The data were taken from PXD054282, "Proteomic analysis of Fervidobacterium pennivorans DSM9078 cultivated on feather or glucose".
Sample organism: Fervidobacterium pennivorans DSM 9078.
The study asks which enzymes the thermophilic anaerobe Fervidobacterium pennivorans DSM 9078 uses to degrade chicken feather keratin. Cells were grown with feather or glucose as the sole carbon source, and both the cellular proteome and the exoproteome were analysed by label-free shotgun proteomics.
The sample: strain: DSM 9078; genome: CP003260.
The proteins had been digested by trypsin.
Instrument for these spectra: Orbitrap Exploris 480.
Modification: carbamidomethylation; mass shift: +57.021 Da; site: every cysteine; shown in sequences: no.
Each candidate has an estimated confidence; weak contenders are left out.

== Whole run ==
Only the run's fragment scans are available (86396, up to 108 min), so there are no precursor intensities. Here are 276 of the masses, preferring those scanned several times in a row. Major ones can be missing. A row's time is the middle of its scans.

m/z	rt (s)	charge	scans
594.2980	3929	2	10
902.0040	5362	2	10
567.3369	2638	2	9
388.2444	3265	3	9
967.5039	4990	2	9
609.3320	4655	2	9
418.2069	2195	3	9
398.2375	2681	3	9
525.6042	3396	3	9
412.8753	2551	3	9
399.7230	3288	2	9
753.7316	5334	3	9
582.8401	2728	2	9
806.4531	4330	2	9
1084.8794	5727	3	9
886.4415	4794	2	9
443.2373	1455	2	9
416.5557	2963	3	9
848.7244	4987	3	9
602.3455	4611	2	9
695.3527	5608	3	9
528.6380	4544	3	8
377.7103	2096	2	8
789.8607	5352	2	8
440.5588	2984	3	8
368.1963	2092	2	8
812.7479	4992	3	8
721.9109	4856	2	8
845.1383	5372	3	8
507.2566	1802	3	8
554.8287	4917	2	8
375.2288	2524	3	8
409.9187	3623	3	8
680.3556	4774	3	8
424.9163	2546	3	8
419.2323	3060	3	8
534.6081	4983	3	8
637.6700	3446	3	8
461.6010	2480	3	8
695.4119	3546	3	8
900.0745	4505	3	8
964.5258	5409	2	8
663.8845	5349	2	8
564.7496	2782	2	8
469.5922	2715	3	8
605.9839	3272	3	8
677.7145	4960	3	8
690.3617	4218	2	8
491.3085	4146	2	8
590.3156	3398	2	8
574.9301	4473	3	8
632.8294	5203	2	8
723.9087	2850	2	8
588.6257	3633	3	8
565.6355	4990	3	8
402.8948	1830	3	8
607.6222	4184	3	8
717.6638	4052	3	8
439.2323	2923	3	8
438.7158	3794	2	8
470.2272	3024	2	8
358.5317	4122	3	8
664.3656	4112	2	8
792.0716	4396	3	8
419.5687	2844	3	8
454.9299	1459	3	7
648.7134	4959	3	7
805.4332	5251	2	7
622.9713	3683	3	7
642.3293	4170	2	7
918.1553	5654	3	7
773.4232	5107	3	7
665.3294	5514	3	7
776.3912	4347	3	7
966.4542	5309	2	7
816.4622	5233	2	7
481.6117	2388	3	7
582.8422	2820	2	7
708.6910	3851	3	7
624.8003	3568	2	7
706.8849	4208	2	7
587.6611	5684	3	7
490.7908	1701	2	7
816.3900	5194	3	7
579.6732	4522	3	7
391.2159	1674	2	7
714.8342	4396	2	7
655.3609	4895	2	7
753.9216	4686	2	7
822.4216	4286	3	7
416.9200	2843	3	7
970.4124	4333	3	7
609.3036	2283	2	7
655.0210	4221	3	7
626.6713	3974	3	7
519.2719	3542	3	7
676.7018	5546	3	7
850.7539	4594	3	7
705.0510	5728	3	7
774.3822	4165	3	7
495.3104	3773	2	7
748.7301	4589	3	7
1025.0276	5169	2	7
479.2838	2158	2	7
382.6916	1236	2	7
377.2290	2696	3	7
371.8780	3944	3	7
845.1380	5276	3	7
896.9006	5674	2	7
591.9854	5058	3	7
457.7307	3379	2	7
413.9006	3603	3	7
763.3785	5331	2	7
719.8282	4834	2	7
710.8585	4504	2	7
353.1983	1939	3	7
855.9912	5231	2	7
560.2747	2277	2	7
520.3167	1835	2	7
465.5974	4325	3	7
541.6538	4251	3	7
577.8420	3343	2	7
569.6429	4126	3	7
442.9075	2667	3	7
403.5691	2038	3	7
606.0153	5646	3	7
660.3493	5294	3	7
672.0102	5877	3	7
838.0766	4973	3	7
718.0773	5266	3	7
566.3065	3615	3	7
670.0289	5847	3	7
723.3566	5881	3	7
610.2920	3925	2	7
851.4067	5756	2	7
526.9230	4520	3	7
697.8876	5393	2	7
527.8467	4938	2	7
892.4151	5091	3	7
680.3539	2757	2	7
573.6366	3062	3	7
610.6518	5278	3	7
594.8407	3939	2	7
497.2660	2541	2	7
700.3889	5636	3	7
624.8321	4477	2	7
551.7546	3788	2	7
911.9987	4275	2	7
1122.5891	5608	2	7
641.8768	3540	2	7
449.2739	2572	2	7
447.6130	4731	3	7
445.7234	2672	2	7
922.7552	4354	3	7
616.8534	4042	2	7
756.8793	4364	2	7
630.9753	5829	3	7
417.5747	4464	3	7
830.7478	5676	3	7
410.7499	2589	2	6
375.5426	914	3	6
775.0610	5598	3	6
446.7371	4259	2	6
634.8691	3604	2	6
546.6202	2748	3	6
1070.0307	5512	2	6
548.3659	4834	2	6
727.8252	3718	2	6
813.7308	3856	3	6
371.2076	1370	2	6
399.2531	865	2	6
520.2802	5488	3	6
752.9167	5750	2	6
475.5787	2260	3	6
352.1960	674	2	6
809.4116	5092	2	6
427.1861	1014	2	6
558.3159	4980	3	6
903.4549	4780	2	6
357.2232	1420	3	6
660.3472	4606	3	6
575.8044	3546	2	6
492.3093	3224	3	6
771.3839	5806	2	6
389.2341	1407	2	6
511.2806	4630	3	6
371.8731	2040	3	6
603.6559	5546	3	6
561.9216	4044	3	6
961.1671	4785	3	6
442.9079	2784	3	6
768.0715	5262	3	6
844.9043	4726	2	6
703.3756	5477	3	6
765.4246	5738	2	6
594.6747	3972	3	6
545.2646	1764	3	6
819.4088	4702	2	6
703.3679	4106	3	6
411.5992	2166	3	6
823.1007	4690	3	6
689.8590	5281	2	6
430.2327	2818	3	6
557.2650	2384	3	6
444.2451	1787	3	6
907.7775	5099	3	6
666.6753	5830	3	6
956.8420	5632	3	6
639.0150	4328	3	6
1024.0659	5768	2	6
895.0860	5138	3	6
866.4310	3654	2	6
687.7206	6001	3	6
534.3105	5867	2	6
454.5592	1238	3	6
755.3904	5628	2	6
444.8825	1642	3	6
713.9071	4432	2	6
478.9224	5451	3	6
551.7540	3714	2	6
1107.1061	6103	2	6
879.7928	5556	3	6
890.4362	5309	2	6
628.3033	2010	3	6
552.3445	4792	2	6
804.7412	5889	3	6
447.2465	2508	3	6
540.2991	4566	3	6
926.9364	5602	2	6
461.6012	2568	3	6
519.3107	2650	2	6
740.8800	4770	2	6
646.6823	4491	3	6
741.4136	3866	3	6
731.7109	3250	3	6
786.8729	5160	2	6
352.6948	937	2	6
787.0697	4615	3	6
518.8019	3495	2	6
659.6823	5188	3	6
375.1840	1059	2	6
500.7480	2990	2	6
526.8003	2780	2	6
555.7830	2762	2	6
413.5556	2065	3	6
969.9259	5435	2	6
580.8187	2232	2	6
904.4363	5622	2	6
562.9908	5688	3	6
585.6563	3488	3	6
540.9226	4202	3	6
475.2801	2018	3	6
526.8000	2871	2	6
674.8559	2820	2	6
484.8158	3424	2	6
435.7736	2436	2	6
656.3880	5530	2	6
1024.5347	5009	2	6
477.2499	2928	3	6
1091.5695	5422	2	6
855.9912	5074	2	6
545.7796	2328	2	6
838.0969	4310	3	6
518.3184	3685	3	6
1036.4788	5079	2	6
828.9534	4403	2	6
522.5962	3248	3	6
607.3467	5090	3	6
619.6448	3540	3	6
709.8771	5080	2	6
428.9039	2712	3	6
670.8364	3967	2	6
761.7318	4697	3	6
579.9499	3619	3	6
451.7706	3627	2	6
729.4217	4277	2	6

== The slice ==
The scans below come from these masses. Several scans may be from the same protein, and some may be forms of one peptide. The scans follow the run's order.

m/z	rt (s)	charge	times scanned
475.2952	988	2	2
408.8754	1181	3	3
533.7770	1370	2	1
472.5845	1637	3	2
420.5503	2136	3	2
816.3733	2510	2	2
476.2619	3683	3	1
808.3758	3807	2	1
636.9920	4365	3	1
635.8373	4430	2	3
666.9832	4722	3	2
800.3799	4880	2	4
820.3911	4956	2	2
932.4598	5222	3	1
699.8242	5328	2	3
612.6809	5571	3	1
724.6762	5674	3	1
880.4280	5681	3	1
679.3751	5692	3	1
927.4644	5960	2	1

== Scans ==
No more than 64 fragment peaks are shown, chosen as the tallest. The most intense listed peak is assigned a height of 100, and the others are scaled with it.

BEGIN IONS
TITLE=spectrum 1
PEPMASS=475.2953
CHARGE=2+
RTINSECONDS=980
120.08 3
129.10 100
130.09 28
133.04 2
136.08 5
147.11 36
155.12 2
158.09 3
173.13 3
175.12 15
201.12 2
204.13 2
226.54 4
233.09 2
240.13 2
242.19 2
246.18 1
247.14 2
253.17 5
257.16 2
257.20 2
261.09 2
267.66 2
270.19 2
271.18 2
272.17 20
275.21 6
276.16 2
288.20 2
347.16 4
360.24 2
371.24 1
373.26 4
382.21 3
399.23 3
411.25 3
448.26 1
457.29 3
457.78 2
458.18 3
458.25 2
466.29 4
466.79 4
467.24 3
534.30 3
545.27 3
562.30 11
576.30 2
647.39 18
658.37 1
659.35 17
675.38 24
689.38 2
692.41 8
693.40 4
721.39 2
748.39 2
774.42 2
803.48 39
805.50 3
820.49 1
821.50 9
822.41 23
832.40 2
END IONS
Ranking:
1) LREYLKK, 0.70
2) another sequence or form, 0.30
Source protein: Oligoendopeptidase, pepF/M3 family (Ferpe_1906, H9UEL2), if the peptide is right
Peak labels: 129.10 (y1-H2O), 130.09 (y1-NH3), 136.08 (Imm-Y), 147.11 (y1), 253.17 (b2-NH3), 257.20 (y2-H2O), 270.19 (b2), 275.21 (y2), 371.24 (a3), 382.21 (b3-NH3), 399.23 (b3), 466.29 (precursor-H2O²⁺), 534.30 (a4), 562.30 (b4), 647.39 (a5), 675.38 (b5), 803.48 (b6)

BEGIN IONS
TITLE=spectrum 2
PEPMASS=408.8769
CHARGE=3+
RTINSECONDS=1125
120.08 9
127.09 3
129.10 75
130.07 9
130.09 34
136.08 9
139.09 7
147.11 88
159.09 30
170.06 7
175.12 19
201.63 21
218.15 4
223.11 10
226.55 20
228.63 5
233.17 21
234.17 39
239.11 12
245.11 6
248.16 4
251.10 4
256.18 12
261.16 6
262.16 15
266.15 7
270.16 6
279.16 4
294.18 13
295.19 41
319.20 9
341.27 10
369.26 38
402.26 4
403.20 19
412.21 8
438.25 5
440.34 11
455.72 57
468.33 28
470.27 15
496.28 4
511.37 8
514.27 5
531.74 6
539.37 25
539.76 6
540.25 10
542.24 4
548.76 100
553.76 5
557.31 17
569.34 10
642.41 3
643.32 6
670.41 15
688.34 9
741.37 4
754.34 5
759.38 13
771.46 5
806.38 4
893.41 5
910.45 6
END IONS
Ranking:
1) KWSYEEARR, 0.99
Source protein: Oligoendopeptidase, pepF/M3 family (Ferpe_1906, H9UEL2)
Peak labels: 136.08 (Imm-Y), 159.09 (Imm-W), 175.12 (y1), 201.63 (y3²⁺), 266.15 (y4²⁺), 402.26 (y3), 403.20 (precursor-NH3³⁺), 412.21 (y6²⁺), 455.72 (y7²⁺), 514.27 (y4-NH3), 539.76 (y8-H2O²⁺), 540.25 (y8-NH3²⁺), 548.76 (y8²⁺), 643.32 (y5-NH3), 806.38 (y6-NH3), 893.41 (y7-NH3), 910.45 (y7)
Probably mixed in: RVIVAMTHTAK, charge 3, m/z 409.57; its peaks: 147.11 (y1), 218.15 (y2), 256.18 (b2), 319.20 (y3), 369.26 (b3), 468.33 (b4), 539.37 (b5), 557.31 (y5), 670.41 (b6), 759.38 (y7), 771.46 (b7)

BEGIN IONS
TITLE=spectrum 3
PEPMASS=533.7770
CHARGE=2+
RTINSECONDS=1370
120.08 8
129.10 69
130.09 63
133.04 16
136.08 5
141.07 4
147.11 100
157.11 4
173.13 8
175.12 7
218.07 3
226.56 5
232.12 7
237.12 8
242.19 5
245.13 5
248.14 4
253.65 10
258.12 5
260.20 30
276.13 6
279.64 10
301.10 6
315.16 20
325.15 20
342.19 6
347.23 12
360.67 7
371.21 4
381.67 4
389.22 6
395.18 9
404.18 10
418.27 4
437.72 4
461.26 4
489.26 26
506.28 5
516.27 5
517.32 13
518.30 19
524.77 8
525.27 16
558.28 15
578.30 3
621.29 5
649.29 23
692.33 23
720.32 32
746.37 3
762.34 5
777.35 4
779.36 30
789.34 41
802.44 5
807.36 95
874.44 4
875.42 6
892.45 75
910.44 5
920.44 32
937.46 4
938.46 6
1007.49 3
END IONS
Ranking:
1) RGGAFCASIK, 0.99
Source protein: Oligoendopeptidase, pepF/M3 family (Ferpe_1906, H9UEL2)
Peak labels: 120.08 (Imm-F), 129.10 (y1-H2O), 130.09 (y1-NH3), 133.04 (Imm-C(cam)), 147.11 (y1), 242.19 (y2-H2O), 245.13 (b5²⁺), 260.20 (y2), 276.13 (int. GAF), 325.15 (b6²⁺), 342.19 (b4), 347.23 (y3), 360.67 (b7²⁺), 395.18 (b8-H2O²⁺), 404.18 (b8²⁺), 418.27 (y4), 461.26 (a5), 489.26 (b5), 524.77 (precursor-H2O²⁺), 525.27 (precursor-NH3²⁺), 578.30 (y5), 621.29 (a6), 649.29 (b6), 692.33 (a7), 720.32 (b7), 779.36 (a8), 789.34 (b8-H2O), 807.36 (b8), 892.45 (a9), 910.44 (y9), 920.44 (b9)

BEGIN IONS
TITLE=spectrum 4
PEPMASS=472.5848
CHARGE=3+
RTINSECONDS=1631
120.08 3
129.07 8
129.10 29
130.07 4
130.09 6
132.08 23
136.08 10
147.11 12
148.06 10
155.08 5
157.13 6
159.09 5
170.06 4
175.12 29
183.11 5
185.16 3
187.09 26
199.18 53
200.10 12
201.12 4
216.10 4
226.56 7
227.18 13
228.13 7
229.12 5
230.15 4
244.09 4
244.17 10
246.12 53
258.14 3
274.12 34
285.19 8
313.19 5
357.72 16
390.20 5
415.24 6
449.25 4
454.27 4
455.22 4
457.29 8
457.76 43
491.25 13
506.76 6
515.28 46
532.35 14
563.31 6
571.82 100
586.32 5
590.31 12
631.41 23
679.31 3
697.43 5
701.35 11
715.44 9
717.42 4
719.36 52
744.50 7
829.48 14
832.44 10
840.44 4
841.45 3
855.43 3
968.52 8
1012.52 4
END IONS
Ranking:
1) SWIDAETRPGKR, 0.95
Source protein: Oligoendopeptidase, pepF/M3 family (Ferpe_1906, H9UEL2)
Peak labels: 155.08 (int. PG), 159.09 (Imm-W), 175.12 (y1), 201.12 (int. ID-CO), 229.12 (int. ID), 246.12 (a2), 274.12 (b2), 357.72 (y6²⁺), 449.25 (y8-NH3²⁺), 457.29 (y4), 457.76 (y8²⁺), 506.76 (y9-NH3²⁺), 515.28 (y9²⁺), 563.31 (y10-NH3²⁺), 571.82 (y10²⁺), 1012.52 (y9-NH3)
Probably mixed in: LIEVTNEK, charge 2, m/z 473.27; its peaks: 147.11 (y1), 227.18 (b2), 390.20 (y3), 491.25 (y4), 590.31 (y5), 719.36 (y6), 832.44 (y7)

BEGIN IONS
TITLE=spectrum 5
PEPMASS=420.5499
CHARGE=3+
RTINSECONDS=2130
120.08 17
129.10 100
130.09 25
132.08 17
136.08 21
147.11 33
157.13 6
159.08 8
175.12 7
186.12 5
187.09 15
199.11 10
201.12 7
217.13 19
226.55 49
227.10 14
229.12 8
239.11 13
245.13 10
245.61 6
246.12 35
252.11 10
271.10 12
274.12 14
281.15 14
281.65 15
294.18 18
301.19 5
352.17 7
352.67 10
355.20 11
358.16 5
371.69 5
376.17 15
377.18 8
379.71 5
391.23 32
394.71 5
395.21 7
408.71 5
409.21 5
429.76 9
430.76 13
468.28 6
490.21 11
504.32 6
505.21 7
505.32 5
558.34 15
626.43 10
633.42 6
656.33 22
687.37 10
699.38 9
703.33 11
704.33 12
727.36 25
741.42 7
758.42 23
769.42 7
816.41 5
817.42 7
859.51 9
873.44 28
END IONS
Against scan 4, this peptide measures about 156.10 Da lighter. Recurring here: that scan's b2. Moved by the same mass, divided by the ion's charge: that scan's y4 to 301.19 (y3 here), y8²⁺ to 379.71 (y7²⁺ here).
Ranking:
1) SWIDAETRPGK, 0.99
Source protein: Oligoendopeptidase, pepF/M3 family (Ferpe_1906, H9UEL2)
Peak labels: 129.10 (y1-H2O), 130.09 (y1-NH3), 147.11 (y1), 186.12 (y2-H2O), 246.12 (a2), 274.12 (b2), 301.19 (y3), 379.71 (y7²⁺), 558.34 (y5), 687.37 (y6), 758.42 (y7), 873.44 (y8)

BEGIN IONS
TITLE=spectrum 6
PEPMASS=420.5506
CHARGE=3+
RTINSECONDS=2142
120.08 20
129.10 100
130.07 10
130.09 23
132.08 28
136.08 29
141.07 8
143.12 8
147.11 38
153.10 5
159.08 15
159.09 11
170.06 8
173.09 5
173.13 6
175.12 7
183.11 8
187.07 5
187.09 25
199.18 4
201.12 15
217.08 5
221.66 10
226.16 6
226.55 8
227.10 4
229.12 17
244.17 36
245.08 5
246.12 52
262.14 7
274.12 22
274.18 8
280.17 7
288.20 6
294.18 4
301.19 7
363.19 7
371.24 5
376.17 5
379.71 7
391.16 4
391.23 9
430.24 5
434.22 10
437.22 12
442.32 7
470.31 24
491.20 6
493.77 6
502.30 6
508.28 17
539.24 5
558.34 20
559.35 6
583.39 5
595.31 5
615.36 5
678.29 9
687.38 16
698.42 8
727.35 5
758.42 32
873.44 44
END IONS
The same precursor as scan 5 and at about the same time. The peaks in common include scan 5's b2, y1, y3, y5, y6, y7, y7²⁺ and y8.
Ranking:
1) SWIDAETRPGK, 0.98
Source protein: Oligoendopeptidase, pepF/M3 family (Ferpe_1906, H9UEL2)
Peak labels: 129.10 (y1-H2O), 130.09 (y1-NH3), 147.11 (y1), 159.09 (Imm-W), 246.12 (a2), 274.12 (b2), 301.19 (y3), 379.71 (y7²⁺), 437.22 (y8²⁺), 493.77 (y9²⁺), 558.34 (y5), 687.38 (y6), 758.42 (y7), 873.44 (y8)
Probably mixed in: LRTVLDEATDK, charge 3, m/z 420.90; its peaks: 262.14 (y2), 363.19 (y3), 371.24 (b3), 434.22 (y4), 470.31 (b4), 583.39 (b5), 678.29 (y6), 698.42 (b6)

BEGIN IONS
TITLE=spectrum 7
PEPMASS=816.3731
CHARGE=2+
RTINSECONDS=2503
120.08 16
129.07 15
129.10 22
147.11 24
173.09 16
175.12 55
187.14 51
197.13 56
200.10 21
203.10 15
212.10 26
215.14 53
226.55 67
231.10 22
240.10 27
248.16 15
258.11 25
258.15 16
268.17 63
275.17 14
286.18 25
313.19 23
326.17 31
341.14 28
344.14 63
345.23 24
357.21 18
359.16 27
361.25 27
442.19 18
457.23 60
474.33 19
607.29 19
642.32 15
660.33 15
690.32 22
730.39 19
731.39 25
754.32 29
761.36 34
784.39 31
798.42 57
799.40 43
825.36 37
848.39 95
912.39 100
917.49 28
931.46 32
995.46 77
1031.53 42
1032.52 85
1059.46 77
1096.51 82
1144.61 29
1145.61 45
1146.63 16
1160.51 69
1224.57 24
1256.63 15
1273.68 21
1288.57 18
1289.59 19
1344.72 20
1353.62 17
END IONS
Ranking:
1) ITEQTFSAM(+15.99)M(+15.99)DAVR, 0.99
Source protein: Oligoendopeptidase, pepF/M3 family (Ferpe_1906, H9UEL2)
Peak labels: 120.08 (Imm-F), 175.12 (y1), 187.14 (a2), 197.13 (b2-H2O), 215.14 (b2), 326.17 (b3-H2O), 341.14 (int. TEQ-H2O), 345.23 (y3), 359.16 (int. TEQ), 607.29 (y5), 690.32 (y6-CH4SO), 754.32 (y6), 761.36 (y7-CH4SO), 825.36 (y7), 848.39 (y8-CH4SO), 912.39 (y8), 995.46 (y9-CH4SO), 1059.46 (y9), 1096.51 (y10-CH4SO), 1160.51 (y10), 1224.57 (y11-CH4SO), 1288.57 (y11)

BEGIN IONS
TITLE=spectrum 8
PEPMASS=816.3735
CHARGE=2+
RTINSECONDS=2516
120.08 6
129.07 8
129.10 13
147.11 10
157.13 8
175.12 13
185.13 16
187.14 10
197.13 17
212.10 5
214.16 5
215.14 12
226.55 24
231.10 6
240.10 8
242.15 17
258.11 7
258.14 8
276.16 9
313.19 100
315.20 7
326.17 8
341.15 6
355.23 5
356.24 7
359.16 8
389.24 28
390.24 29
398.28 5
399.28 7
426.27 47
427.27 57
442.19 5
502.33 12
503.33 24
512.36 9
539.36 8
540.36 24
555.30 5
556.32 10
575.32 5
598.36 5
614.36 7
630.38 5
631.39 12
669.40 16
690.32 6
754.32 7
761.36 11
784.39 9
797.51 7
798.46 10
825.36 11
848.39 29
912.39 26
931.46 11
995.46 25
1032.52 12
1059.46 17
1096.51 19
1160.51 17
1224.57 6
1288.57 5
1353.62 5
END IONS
The same precursor as scan 7 and at about the same time. Shared peaks include that scan's b2, y1, y6, y7, y8, y9, y10 and y11.
Ranking:
1) ITEQTFSAM(+15.99)M(+15.99)DAVR, 0.99
Source protein: Oligoendopeptidase, pepF/M3 family (Ferpe_1906, H9UEL2)
Peak labels: 120.08 (Imm-F), 175.12 (y1), 187.14 (a2), 197.13 (b2-H2O), 215.14 (b2), 326.17 (b3-H2O), 754.32 (y6), 761.36 (y7-CH4SO), 825.36 (y7), 848.39 (y8-CH4SO), 912.39 (y8), 995.46 (y9-CH4SO), 1059.46 (y9), 1096.51 (y10-CH4SO), 1160.51 (y10), 1224.57 (y11-CH4SO), 1288.57 (y11), 1353.62 (y12-CH4SO)

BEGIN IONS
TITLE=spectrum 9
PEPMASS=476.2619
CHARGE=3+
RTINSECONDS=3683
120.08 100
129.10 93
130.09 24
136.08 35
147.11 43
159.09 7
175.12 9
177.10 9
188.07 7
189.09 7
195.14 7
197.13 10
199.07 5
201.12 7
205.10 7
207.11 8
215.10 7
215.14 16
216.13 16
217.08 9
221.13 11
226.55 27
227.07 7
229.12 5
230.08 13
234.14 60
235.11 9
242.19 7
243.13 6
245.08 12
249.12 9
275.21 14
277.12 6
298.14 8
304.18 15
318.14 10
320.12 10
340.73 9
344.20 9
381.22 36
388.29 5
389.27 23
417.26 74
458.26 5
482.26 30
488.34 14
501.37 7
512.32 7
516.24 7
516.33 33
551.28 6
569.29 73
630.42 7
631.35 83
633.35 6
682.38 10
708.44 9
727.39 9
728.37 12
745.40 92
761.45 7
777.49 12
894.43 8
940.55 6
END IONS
Ranking:
1) RFIVDNLSTFSK, 0.99
Source protein: Oligoendopeptidase, pepF/M3 family (Ferpe_1906, H9UEL2)
Peak labels: 120.08 (Imm-F), 129.10 (y1-H2O), 130.09 (y1-NH3), 147.11 (y1), 189.09 (int. ST), 201.12 (int. LS), 207.11 (int. FS-CO), 215.10 (int. VD), 216.13 (y2-H2O), 221.13 (int. TF-CO), 230.08 (int. DN), 234.14 (y2), 235.11 (int. FS), 249.12 (int. TF), 304.18 (b2), 381.22 (y3), 389.27 (a3), 417.26 (b3), 482.26 (y4), 488.34 (a4), 516.33 (b4), 551.28 (y5-H2O), 569.29 (y5), 631.35 (b5), 682.38 (y6), 727.39 (b6-H2O), 728.37 (b6-NH3), 745.40 (b6)

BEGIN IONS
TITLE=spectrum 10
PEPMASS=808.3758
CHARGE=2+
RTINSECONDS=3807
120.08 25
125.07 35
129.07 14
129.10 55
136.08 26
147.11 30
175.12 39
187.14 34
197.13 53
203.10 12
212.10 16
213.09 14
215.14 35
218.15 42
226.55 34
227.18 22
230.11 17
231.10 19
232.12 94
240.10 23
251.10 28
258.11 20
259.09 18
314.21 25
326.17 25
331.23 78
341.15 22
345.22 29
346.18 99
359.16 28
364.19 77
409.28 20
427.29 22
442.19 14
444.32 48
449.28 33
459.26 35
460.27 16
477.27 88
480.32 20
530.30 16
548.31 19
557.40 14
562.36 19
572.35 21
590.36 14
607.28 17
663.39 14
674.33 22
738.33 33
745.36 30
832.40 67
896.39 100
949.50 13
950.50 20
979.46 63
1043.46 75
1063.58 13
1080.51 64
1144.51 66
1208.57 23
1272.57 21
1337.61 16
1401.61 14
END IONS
Compared with scan 7, this peptide measures about 15.99 Da lighter. The peaks in common include that scan's b2, y1, y3 and y5. Shifted by that mass: scan 7's y6 to 738.33, y8 to 896.39, y9 to 1043.46, y10 to 1144.51, y11 to 1272.57.
Ranking:
1) ITEQTFSAMM(+15.99)DAVR, 0.85
2) ITEQTFSAM(+15.99)MDAVR, 0.10
Source protein: Oligoendopeptidase, pepF/M3 family (Ferpe_1906, H9UEL2)
Peak labels, assuming the first: 120.08 (Imm-F), 175.12 (y1), 187.14 (a2), 197.13 (b2-H2O), 215.14 (b2), 326.17 (b3-H2O), 341.15 (int. TEQ-H2O), 345.22 (y3), 359.16 (int. TEQ), 607.28 (y5), 674.33 (y6-CH4SO), 738.33 (y6), 745.36 (y7-CH4SO), 832.40 (y8-CH4SO), 896.39 (y8), 979.46 (y9-CH4SO), 1043.46 (y9), 1080.51 (y10-CH4SO), 1144.51 (y10), 1208.57 (y11-CH4SO), 1272.57 (y11), 1337.61 (y12-CH4SO), 1401.61 (y12)

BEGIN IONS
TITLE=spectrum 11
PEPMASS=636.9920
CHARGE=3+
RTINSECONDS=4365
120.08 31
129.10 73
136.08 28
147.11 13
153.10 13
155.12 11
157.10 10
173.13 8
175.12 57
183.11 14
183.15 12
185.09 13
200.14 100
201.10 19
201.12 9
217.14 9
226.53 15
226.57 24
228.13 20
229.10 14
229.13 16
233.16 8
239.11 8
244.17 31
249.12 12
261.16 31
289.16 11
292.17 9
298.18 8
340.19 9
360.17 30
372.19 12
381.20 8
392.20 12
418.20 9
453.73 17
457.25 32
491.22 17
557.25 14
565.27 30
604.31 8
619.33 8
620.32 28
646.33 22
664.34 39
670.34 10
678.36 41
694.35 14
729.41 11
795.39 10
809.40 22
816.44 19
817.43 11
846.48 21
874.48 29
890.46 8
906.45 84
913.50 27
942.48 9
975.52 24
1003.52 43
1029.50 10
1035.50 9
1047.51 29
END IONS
Ranking:
1) LRGYSSPLEPMLFENR, 0.99
Source protein: Oligoendopeptidase, pepF/M3 family (Ferpe_1906, H9UEL2)
Peak labels: 120.08 (Imm-F), 136.08 (Imm-Y), 175.12 (y1), 289.16 (y2), 298.18 (int. SPL), 340.19 (int. PLE), 372.19 (b7-H2O²⁺), 381.20 (b7²⁺), 392.20 (int. MLF), 418.20 (y3), 453.73 (y7²⁺), 565.27 (y4), 646.33 (b6-H2O), 664.34 (b6), 678.36 (y5), 809.40 (y6), 846.48 (a8), 874.48 (b8), 906.45 (y7), 975.52 (a9), 1003.52 (b9), 1035.50 (y8)

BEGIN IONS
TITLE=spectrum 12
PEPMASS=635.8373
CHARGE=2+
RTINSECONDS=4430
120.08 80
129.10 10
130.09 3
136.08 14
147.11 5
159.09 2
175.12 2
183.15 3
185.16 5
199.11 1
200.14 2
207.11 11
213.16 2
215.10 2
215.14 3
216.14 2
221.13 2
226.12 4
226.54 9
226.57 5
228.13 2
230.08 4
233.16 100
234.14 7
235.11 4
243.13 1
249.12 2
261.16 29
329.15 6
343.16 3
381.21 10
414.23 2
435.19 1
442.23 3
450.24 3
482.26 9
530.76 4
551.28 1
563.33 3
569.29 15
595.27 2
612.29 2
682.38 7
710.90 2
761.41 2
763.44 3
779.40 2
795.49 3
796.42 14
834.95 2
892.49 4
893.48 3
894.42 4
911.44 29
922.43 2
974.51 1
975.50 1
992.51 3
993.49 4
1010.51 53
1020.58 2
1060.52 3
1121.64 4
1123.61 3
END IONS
Compared with scan 9, the neutral mass is about 156.10 Da lighter. Shared peaks include scan 9's y1, y2, y3, y4, y5 and y6. Moved by the same mass: scan 9's b3 to 261.16 (b2 here).
Ranking:
1) FIVDNLSTFSK, 0.99
Source protein: Oligoendopeptidase, pepF/M3 family (Ferpe_1906, H9UEL2)
Peak labels: 120.08 (Imm-F), 129.10 (y1-H2O), 130.09 (y1-NH3), 147.11 (y1), 185.16 (int. IV-CO), 200.14 (int. NL-CO), 213.16 (int. IV), 215.10 (int. VD), 216.14 (y2-H2O), 221.13 (int. TF-CO), 228.13 (int. NL), 230.08 (int. DN), 233.16 (a2), 234.14 (y2), 249.12 (int. TF), 261.16 (b2), 329.15 (int. VDN), 343.16 (int. DNL), 381.21 (y3), 442.23 (int. IVDN), 482.26 (y4), 551.28 (y5-H2O), 569.29 (y5), 682.38 (y6), 796.42 (y7), 894.42 (y8-NH3), 911.44 (y8), 992.51 (y9-H2O), 993.49 (y9-NH3), 1010.51 (y9)
Probably mixed in: AYFTGEITKETVIGFAR, charge 3, m/z 635.00; its peaks: 175.12 (y1), 235.11 (b2), 450.24 (y4), 563.33 (y5), 763.44 (y7), 892.49 (y8), 1020.58 (y9), 1121.64 (y10)

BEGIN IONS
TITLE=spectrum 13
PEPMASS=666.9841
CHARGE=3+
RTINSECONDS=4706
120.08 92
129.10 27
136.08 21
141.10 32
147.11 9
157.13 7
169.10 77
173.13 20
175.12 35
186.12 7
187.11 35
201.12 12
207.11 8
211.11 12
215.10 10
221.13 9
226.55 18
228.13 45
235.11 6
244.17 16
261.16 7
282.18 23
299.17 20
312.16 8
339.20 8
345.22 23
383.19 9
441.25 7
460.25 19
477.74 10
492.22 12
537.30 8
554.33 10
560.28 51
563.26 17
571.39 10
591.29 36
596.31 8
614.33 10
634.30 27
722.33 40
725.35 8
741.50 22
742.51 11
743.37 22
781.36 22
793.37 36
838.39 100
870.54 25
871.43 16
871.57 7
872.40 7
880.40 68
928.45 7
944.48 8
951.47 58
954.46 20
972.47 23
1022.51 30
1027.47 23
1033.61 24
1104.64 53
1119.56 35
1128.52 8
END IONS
Ranking:
1) ENRITEQTFSAMMDAVR, 0.99
Source protein: Oligoendopeptidase, pepF/M3 family (Ferpe_1906, H9UEL2)
Peak labels: 120.08 (Imm-F), 175.12 (y1), 345.22 (y3), 460.25 (y4), 477.74 (b8-H2O²⁺), 591.29 (y5), 596.31 (b5-H2O), 614.33 (b5), 722.33 (y6), 725.35 (b6-H2O), 743.37 (b6), 793.37 (y7), 871.43 (b7), 880.40 (y8), 944.48 (a8), 954.46 (b8-H2O), 972.47 (b8), 1027.47 (y9), 1128.52 (y10)

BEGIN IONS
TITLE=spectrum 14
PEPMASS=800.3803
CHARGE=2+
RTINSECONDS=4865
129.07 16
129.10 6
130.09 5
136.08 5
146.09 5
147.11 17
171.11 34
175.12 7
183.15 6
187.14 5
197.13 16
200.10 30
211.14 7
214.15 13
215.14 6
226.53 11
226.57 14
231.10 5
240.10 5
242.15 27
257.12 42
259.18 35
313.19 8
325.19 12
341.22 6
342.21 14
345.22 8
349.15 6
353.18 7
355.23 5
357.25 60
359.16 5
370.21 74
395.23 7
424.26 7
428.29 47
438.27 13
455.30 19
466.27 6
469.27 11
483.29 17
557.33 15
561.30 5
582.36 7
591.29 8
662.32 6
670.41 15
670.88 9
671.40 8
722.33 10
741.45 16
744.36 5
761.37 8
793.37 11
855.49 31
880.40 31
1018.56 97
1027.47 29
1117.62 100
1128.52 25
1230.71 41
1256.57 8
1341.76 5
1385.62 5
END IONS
Against scan 10, the neutral mass is about 15.99 Da lighter. The peaks in common include that scan's b2, y1 and y3. Moved by the same mass: that scan's y5 to 591.29, y6 to 722.33, y8 to 880.40, y9 to 1027.47, y10 to 1128.52.
Ranking:
1) ITEQTFSAMMDAVR, 0.90
Source protein: Oligoendopeptidase, pepF/M3 family (Ferpe_1906, H9UEL2)
Peak labels: 175.12 (y1), 187.14 (a2), 197.13 (b2-H2O), 215.14 (b2), 345.22 (y3), 591.29 (y5), 722.33 (y6), 793.37 (y7), 880.40 (y8), 1027.47 (y9), 1128.52 (y10), 1256.57 (y11), 1385.62 (y12)
Probably mixed in: LGAQIVYNALEAPIK, charge 2, m/z 800.46; its peaks: 147.11 (y1), 171.11 (b2), 242.15 (b3), 357.25 (y3), 370.21 (b4), 428.29 (y4), 483.29 (b5), 557.33 (y5), 582.36 (b6), 670.41 (y6), 741.45 (y7), 855.49 (y8), 1018.56 (y9), 1117.62 (y10), 1230.71 (y11)

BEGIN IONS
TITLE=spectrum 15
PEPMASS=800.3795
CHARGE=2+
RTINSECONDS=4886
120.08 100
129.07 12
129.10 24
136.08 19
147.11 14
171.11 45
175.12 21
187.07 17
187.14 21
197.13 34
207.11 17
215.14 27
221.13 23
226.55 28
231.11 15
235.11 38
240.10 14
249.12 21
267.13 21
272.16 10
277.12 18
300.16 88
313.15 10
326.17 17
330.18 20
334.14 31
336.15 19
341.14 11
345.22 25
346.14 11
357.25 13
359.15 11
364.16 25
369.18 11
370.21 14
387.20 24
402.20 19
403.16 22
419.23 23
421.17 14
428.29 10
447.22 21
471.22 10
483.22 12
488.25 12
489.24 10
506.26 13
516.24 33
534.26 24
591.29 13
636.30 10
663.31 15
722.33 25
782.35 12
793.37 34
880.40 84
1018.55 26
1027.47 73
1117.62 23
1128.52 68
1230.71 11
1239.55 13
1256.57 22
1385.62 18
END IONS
The same precursor as scan 14 and at about the same time. Shared peaks include that scan's y5, y6, y7, y8, y9, y10, y11 and y12.
Ranking:
1) ITEQTFSAMMDAVR, 0.99
Source protein: Oligoendopeptidase, pepF/M3 family (Ferpe_1906, H9UEL2)
Peak labels: 120.08 (Imm-F), 175.12 (y1), 187.14 (a2), 197.13 (b2-H2O), 215.14 (b2), 326.17 (b3-H2O), 336.15 (int. TFS), 341.14 (int. TEQ-H2O), 345.22 (y3), 359.15 (int. TEQ), 591.29 (y5), 722.33 (y6), 793.37 (y7), 880.40 (y8), 1027.47 (y9), 1128.52 (y10), 1239.55 (y11-NH3), 1256.57 (y11), 1385.62 (y12)
Probably mixed in: LGAQIVYNALEAPIK, charge 2, m/z 800.46; its peaks: 147.11 (y1), 171.11 (b2), 357.25 (y3), 370.21 (b4), 428.29 (y4), 1018.55 (y9), 1117.62 (y10), 1230.71 (y11)

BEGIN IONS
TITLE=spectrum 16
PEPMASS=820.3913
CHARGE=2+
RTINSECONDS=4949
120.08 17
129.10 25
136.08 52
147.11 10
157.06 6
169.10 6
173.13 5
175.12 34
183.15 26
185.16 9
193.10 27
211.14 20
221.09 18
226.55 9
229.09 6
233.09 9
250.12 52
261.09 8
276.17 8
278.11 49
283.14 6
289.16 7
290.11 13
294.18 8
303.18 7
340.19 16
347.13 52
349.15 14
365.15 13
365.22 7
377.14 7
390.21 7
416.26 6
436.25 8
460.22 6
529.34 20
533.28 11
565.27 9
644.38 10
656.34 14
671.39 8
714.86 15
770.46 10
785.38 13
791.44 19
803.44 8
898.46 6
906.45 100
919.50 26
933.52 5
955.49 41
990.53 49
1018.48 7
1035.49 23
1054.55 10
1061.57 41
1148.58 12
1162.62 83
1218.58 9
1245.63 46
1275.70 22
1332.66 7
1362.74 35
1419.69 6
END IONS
Against scan 11, this peptide measures about 269.19 Da lighter. Shared peaks include that scan's y1, y2, y4, y7 and y8.
Ranking:
1) GYSSPLEPMLFENR, 0.99
Source protein: Oligoendopeptidase, pepF/M3 family (Ferpe_1906, H9UEL2)
Peak labels: 120.08 (Imm-F), 136.08 (Imm-Y), 175.12 (y1), 193.10 (a2), 221.09 (b2), 289.16 (y2), 290.11 (b3-H2O), 340.19 (int. PLE), 377.14 (b4-H2O), 565.27 (y4), 906.45 (y7), 1035.49 (y8), 1148.58 (y9), 1245.63 (y10), 1332.66 (y11), 1419.69 (y12)
Probably mixed in: FKNPAIVYMNNDVGLEGYAAFK, charge 3, m/z 821.08; its peaks: 147.11 (y1), 276.17 (b2), 294.18 (y2), 365.22 (y3), 390.21 (b3), 436.25 (y4), 656.34 (y6), 671.39 (b6), 770.46 (b7), 785.38 (y7), 898.46 (y8), 933.52 (b8), 955.49 (y9), 1054.55 (y10)

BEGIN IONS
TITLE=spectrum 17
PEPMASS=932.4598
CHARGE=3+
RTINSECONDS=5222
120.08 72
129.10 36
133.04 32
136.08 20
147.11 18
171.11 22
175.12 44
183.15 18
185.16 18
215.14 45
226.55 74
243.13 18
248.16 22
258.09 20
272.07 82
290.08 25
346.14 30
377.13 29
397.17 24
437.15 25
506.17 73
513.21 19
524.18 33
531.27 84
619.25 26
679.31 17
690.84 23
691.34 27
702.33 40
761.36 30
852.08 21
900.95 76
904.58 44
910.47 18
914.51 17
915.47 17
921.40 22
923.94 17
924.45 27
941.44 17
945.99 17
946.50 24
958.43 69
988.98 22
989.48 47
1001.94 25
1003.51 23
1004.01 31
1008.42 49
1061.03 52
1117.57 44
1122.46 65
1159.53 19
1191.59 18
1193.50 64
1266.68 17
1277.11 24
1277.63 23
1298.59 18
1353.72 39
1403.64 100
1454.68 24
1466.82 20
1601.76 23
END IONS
Ranking:
1) ELGDFIDDAFEKSWIDAETRPGKR, 0.90
Source protein: Oligoendopeptidase, pepF/M3 family (Ferpe_1906, H9UEL2)
Peak labels: 120.08 (Imm-F), 175.12 (y1), 215.14 (a2), 243.13 (b2), 397.17 (b4-H2O), 910.47 (y15²⁺), 914.51 (y8), 941.44 (b16²⁺), 945.99 (y16²⁺), 958.43 (b9-H2O), 1003.51 (y17²⁺), 1004.01 (y17²⁺ M+1), 1061.03 (y18²⁺), 1117.57 (y19²⁺), 1277.11 (y22²⁺)

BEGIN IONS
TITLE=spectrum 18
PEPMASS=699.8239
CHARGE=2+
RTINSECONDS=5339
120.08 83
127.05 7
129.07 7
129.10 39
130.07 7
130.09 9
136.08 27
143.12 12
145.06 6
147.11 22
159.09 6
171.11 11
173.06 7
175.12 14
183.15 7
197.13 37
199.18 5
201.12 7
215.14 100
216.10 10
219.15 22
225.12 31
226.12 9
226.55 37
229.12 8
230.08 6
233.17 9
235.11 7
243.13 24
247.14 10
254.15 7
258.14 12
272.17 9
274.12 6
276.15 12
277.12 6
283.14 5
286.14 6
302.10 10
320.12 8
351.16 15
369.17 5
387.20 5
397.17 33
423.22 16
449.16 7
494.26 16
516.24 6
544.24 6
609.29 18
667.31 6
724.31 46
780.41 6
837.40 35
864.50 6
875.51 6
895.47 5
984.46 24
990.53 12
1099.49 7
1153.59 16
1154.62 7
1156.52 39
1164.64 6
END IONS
Ranking:
1) ELGDFIDDAFEK, 0.99
Source protein: Oligoendopeptidase, pepF/M3 family (Ferpe_1906, H9UEL2)
Peak labels: 120.08 (Imm-F), 129.10 (y1-H2O), 130.09 (y1-NH3), 143.12 (int. LG-CO), 145.06 (int. GD-CO), 147.11 (y1), 171.11 (int. LG), 173.06 (int. GD), 201.12 (int. ID-CO), 215.14 (a2), 225.12 (b2-H2O), 229.12 (int. ID), 243.13 (b2), 258.14 (y2-H2O), 276.15 (y2), 277.12 (int. FE), 286.14 (int. LGD), 302.10 (int. DDA), 320.12 (int. GDF), 397.17 (b4-H2O), 423.22 (y3), 449.16 (int. DDAF), 494.26 (y4), 544.24 (b5-H2O), 609.29 (y5), 724.31 (y6), 837.40 (y7), 984.46 (y8), 1099.49 (y9), 1156.52 (y10)

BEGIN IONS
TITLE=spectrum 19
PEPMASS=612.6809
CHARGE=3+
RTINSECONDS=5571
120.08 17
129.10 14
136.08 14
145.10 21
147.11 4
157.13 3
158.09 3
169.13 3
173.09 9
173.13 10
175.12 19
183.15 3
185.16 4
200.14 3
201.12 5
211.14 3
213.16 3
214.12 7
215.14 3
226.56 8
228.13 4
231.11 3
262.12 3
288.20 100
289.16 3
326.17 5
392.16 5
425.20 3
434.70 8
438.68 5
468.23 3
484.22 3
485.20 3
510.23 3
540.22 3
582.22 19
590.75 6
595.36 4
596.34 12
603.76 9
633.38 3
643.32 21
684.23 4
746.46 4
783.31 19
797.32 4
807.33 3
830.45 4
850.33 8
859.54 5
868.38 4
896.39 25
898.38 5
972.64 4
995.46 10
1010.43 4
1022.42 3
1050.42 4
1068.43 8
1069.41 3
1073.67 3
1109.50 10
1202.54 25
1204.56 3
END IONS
Ranking:
1) TASIFNETLLLNMIKK, 0.90
Source protein: Oligoendopeptidase, pepF/M3 family (Ferpe_1906, H9UEL2)
Peak labels: 120.08 (Imm-F), 129.10 (y1-H2O), 145.10 (a2), 147.11 (y1), 173.09 (b2), 633.38 (y5), 746.46 (y6), 859.54 (y7), 1073.67 (y9)

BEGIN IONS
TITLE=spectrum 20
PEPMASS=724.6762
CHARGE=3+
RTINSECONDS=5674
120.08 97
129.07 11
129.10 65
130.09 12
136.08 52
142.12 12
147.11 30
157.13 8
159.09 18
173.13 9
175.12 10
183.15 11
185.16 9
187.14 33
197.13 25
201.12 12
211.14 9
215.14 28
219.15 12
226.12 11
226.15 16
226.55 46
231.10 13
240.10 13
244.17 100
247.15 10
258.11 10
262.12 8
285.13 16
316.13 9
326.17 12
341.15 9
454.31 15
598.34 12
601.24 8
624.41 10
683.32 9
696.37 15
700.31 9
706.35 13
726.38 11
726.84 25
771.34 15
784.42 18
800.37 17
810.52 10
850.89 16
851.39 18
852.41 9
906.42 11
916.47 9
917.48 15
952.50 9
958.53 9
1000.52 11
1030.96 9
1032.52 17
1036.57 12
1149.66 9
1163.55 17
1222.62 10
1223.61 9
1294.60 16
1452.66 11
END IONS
Against scan 14, the neutral mass is about 572.26 Da heavier. Shared peaks include scan 14's b2. Moved by the same mass: that scan's y3 to 917.48 (y8 here), y5 to 1163.55 (y10 here), y6 to 1294.60 (y11 here), y8 to 1452.66 (y13 here).
Ranking:
1) ITEQTFSAMMDAVRESMPK, 0.99
Source protein: Oligoendopeptidase, pepF/M3 family (Ferpe_1906, H9UEL2)
Peak labels: 120.08 (Imm-F), 129.10 (y1-H2O), 130.09 (y1-NH3), 147.11 (y1), 187.14 (a2), 197.13 (b2-H2O), 215.14 (b2), 226.15 (y2-H2O), 231.10 (int. TE), 240.10 (int. EQ-H2O), 244.17 (y2), 258.11 (int. EQ), 316.13 (int. SMP), 326.17 (b3-H2O), 683.32 (y12²⁺), 726.84 (y13²⁺), 800.37 (y14²⁺), 850.89 (y15²⁺), 851.39 (y15²⁺ M+1), 906.42 (y16-NH3²⁺), 917.48 (y8), 1032.52 (y9), 1163.55 (y10), 1294.60 (y11), 1452.66 (y13)

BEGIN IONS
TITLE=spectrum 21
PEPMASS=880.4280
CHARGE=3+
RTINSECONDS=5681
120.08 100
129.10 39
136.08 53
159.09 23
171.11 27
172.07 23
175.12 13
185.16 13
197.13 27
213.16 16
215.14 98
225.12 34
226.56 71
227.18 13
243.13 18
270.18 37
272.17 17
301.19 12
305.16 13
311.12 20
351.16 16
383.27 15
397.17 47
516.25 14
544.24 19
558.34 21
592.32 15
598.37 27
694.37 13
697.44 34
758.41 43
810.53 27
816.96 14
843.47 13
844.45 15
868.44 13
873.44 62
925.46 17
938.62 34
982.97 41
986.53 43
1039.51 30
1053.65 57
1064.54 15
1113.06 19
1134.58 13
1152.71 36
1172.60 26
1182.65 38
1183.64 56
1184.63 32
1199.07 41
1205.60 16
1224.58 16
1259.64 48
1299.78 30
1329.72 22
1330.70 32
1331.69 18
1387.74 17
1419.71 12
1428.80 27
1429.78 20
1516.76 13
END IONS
Relative to scan 17, this peptide measures about 156.10 Da lighter. Recurring here: scan 17's b2. Shifted by that mass, divided by the ion's charge: that scan's y8 to 758.41 (y7 here), y17²⁺ to 925.46 (y16²⁺ here), y18²⁺ to 982.97 (y17²⁺ here), y19²⁺ to 1039.51 (y18²⁺ here), y22²⁺ to 1199.07 (y21²⁺ here).
Ranking:
1) ELGDFIDDAFEKSWIDAETRPGK, 0.99
Source protein: Oligoendopeptidase, pepF/M3 family (Ferpe_1906, H9UEL2)
Peak labels: 120.08 (Imm-F), 129.10 (y1-H2O), 159.09 (Imm-W), 171.11 (int. LG), 215.14 (a2), 225.12 (b2-H2O), 243.13 (b2), 301.19 (y3), 397.17 (b4-H2O), 544.24 (b5-H2O), 558.34 (y5), 694.37 (y12²⁺), 758.41 (y7), 873.44 (y8), 925.46 (y16²⁺), 982.97 (y17²⁺), 986.53 (y9), 1039.51 (y18²⁺), 1113.06 (y19²⁺), 1172.60 (y10), 1199.07 (y21²⁺), 1259.64 (y11), 1387.74 (y12), 1516.76 (y13)
Probably mixed in: GAGFEFVDKIVGGVIPR, charge 2, m/z 880.99; its peaks: 175.12 (y1), 272.17 (y2), 598.37 (y6), 697.44 (y7), 938.62 (y9), 1053.65 (y10), 1064.54 (b10), 1152.71 (y11), 1299.78 (y12)

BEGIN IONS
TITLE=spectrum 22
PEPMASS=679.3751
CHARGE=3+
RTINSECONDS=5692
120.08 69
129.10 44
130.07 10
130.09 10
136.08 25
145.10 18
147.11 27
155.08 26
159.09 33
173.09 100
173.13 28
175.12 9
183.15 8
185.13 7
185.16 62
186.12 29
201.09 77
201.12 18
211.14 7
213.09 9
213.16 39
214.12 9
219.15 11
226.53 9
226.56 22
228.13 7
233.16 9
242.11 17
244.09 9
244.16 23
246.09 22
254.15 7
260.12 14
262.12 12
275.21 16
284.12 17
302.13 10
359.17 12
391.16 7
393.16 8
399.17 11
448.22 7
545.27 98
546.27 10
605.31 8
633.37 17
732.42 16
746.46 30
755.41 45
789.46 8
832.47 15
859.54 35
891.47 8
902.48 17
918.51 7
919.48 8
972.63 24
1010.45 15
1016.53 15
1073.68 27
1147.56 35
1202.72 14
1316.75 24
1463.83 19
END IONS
Compared with scan 19, this peptide measures about 200.08 Da heavier. The peaks in common include that scan's y1, y5, y6, y7 and y9.
Ranking:
1) AETASIFNETLLLNMIKK, 0.99
Source protein: Oligoendopeptidase, pepF/M3 family (Ferpe_1906, H9UEL2)
Peak labels: 120.08 (Imm-F), 129.10 (y1-H2O), 130.09 (y1-NH3), 147.11 (y1), 173.09 (a2), 201.09 (b2), 242.11 (int. TAS-H2O), 260.12 (int. TAS), 275.21 (y2), 284.12 (b3-H2O), 302.13 (b3), 359.17 (int. LNM), 391.16 (int. FNE), 633.37 (y5), 732.42 (y12²⁺), 746.46 (y6), 832.47 (y14²⁺), 859.54 (y7), 918.51 (y16²⁺), 972.63 (y8), 1073.68 (y9), 1202.72 (y10), 1316.75 (y11), 1463.83 (y12)

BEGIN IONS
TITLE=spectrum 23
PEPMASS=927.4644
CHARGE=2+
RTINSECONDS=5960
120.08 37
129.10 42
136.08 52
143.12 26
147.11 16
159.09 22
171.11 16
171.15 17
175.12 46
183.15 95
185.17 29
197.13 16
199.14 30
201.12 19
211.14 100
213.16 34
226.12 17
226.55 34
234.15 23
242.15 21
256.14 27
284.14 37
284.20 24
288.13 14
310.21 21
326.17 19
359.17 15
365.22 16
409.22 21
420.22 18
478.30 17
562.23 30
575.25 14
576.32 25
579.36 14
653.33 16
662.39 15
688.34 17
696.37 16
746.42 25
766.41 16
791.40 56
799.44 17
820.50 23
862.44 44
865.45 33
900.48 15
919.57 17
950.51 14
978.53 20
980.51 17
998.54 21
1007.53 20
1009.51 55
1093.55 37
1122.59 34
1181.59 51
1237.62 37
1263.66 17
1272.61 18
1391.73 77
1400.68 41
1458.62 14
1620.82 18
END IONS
Ranking:
1) GLPWYDLFAPLGGYER, 0.99
Source protein: Oligoendopeptidase, pepF/M3 family (Ferpe_1906, H9UEL2)
Peak labels: 120.08 (Imm-F), 136.08 (Imm-Y), 143.12 (a2), 159.09 (Imm-W), 171.11 (b2), 175.12 (y1), 562.23 (int. PWYD), 791.40 (y7), 862.44 (y8), 1009.51 (y9), 1122.59 (y10), 1237.62 (y11), 1400.68 (y12)
Probably mixed in: IVAVSDVSGGLYNENGLDIDDLIAYR, charge 3, m/z 927.80; its peaks: 213.16 (b2), 284.20 (b3), 409.22 (y3), 865.45 (y7), 978.53 (y8), 1093.55 (y9), 1263.66 (y11)

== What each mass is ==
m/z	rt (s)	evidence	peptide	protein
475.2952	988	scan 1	LREYLKK (uncertain)	Oligoendopeptidase, pepF/M3 family (H9UEL2), if the peptide is right
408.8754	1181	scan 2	KWSYEEARR	Oligoendopeptidase, pepF/M3 family (H9UEL2)
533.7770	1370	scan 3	RGGAFCASIK	Oligoendopeptidase, pepF/M3 family (H9UEL2)
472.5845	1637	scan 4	SWIDAETRPGKR	Oligoendopeptidase, pepF/M3 family (H9UEL2)
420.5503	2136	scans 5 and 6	SWIDAETRPGK	Oligoendopeptidase, pepF/M3 family (H9UEL2)
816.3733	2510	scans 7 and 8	ITEQTFSAM(+15.99)M(+15.99)DAVR	Oligoendopeptidase, pepF/M3 family (H9UEL2)
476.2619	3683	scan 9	RFIVDNLSTFSK	Oligoendopeptidase, pepF/M3 family (H9UEL2)
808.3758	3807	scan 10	ITEQTFSAMM(+15.99)DAVR (site uncertain)	Oligoendopeptidase, pepF/M3 family (H9UEL2)
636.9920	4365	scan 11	LRGYSSPLEPMLFENR	Oligoendopeptidase, pepF/M3 family (H9UEL2)
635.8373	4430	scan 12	FIVDNLSTFSK	Oligoendopeptidase, pepF/M3 family (H9UEL2)
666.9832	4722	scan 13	ENRITEQTFSAMMDAVR	Oligoendopeptidase, pepF/M3 family (H9UEL2)
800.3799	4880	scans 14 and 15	ITEQTFSAMMDAVR	Oligoendopeptidase, pepF/M3 family (H9UEL2)
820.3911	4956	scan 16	GYSSPLEPMLFENR	Oligoendopeptidase, pepF/M3 family (H9UEL2)
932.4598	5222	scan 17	ELGDFIDDAFEKSWIDAETRPGKR	Oligoendopeptidase, pepF/M3 family (H9UEL2)
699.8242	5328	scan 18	ELGDFIDDAFEK	Oligoendopeptidase, pepF/M3 family (H9UEL2)
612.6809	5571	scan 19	TASIFNETLLLNMIKK	Oligoendopeptidase, pepF/M3 family (H9UEL2)
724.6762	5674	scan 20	ITEQTFSAMMDAVRESMPK	Oligoendopeptidase, pepF/M3 family (H9UEL2)
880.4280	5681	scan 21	ELGDFIDDAFEKSWIDAETRPGK	Oligoendopeptidase, pepF/M3 family (H9UEL2)
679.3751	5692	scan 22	AETASIFNETLLLNMIKK	Oligoendopeptidase, pepF/M3 family (H9UEL2)
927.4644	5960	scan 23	GLPWYDLFAPLGGYER	Oligoendopeptidase, pepF/M3 family (H9UEL2)

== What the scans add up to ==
- Scans 2, 3, 4, 5, 6, 7, 8, 9, 10, 11, 12, 13, 14, 15, 16, 17, 18, 19, 20, 21, 22 and 23: 17 peptides of Oligoendopeptidase, pepF/M3 family (Ferpe_1906, H9UEL2). These scans cover residues 237-271, 288-356 and 405-422 of its 585 residues. Scan 1 may belong here too.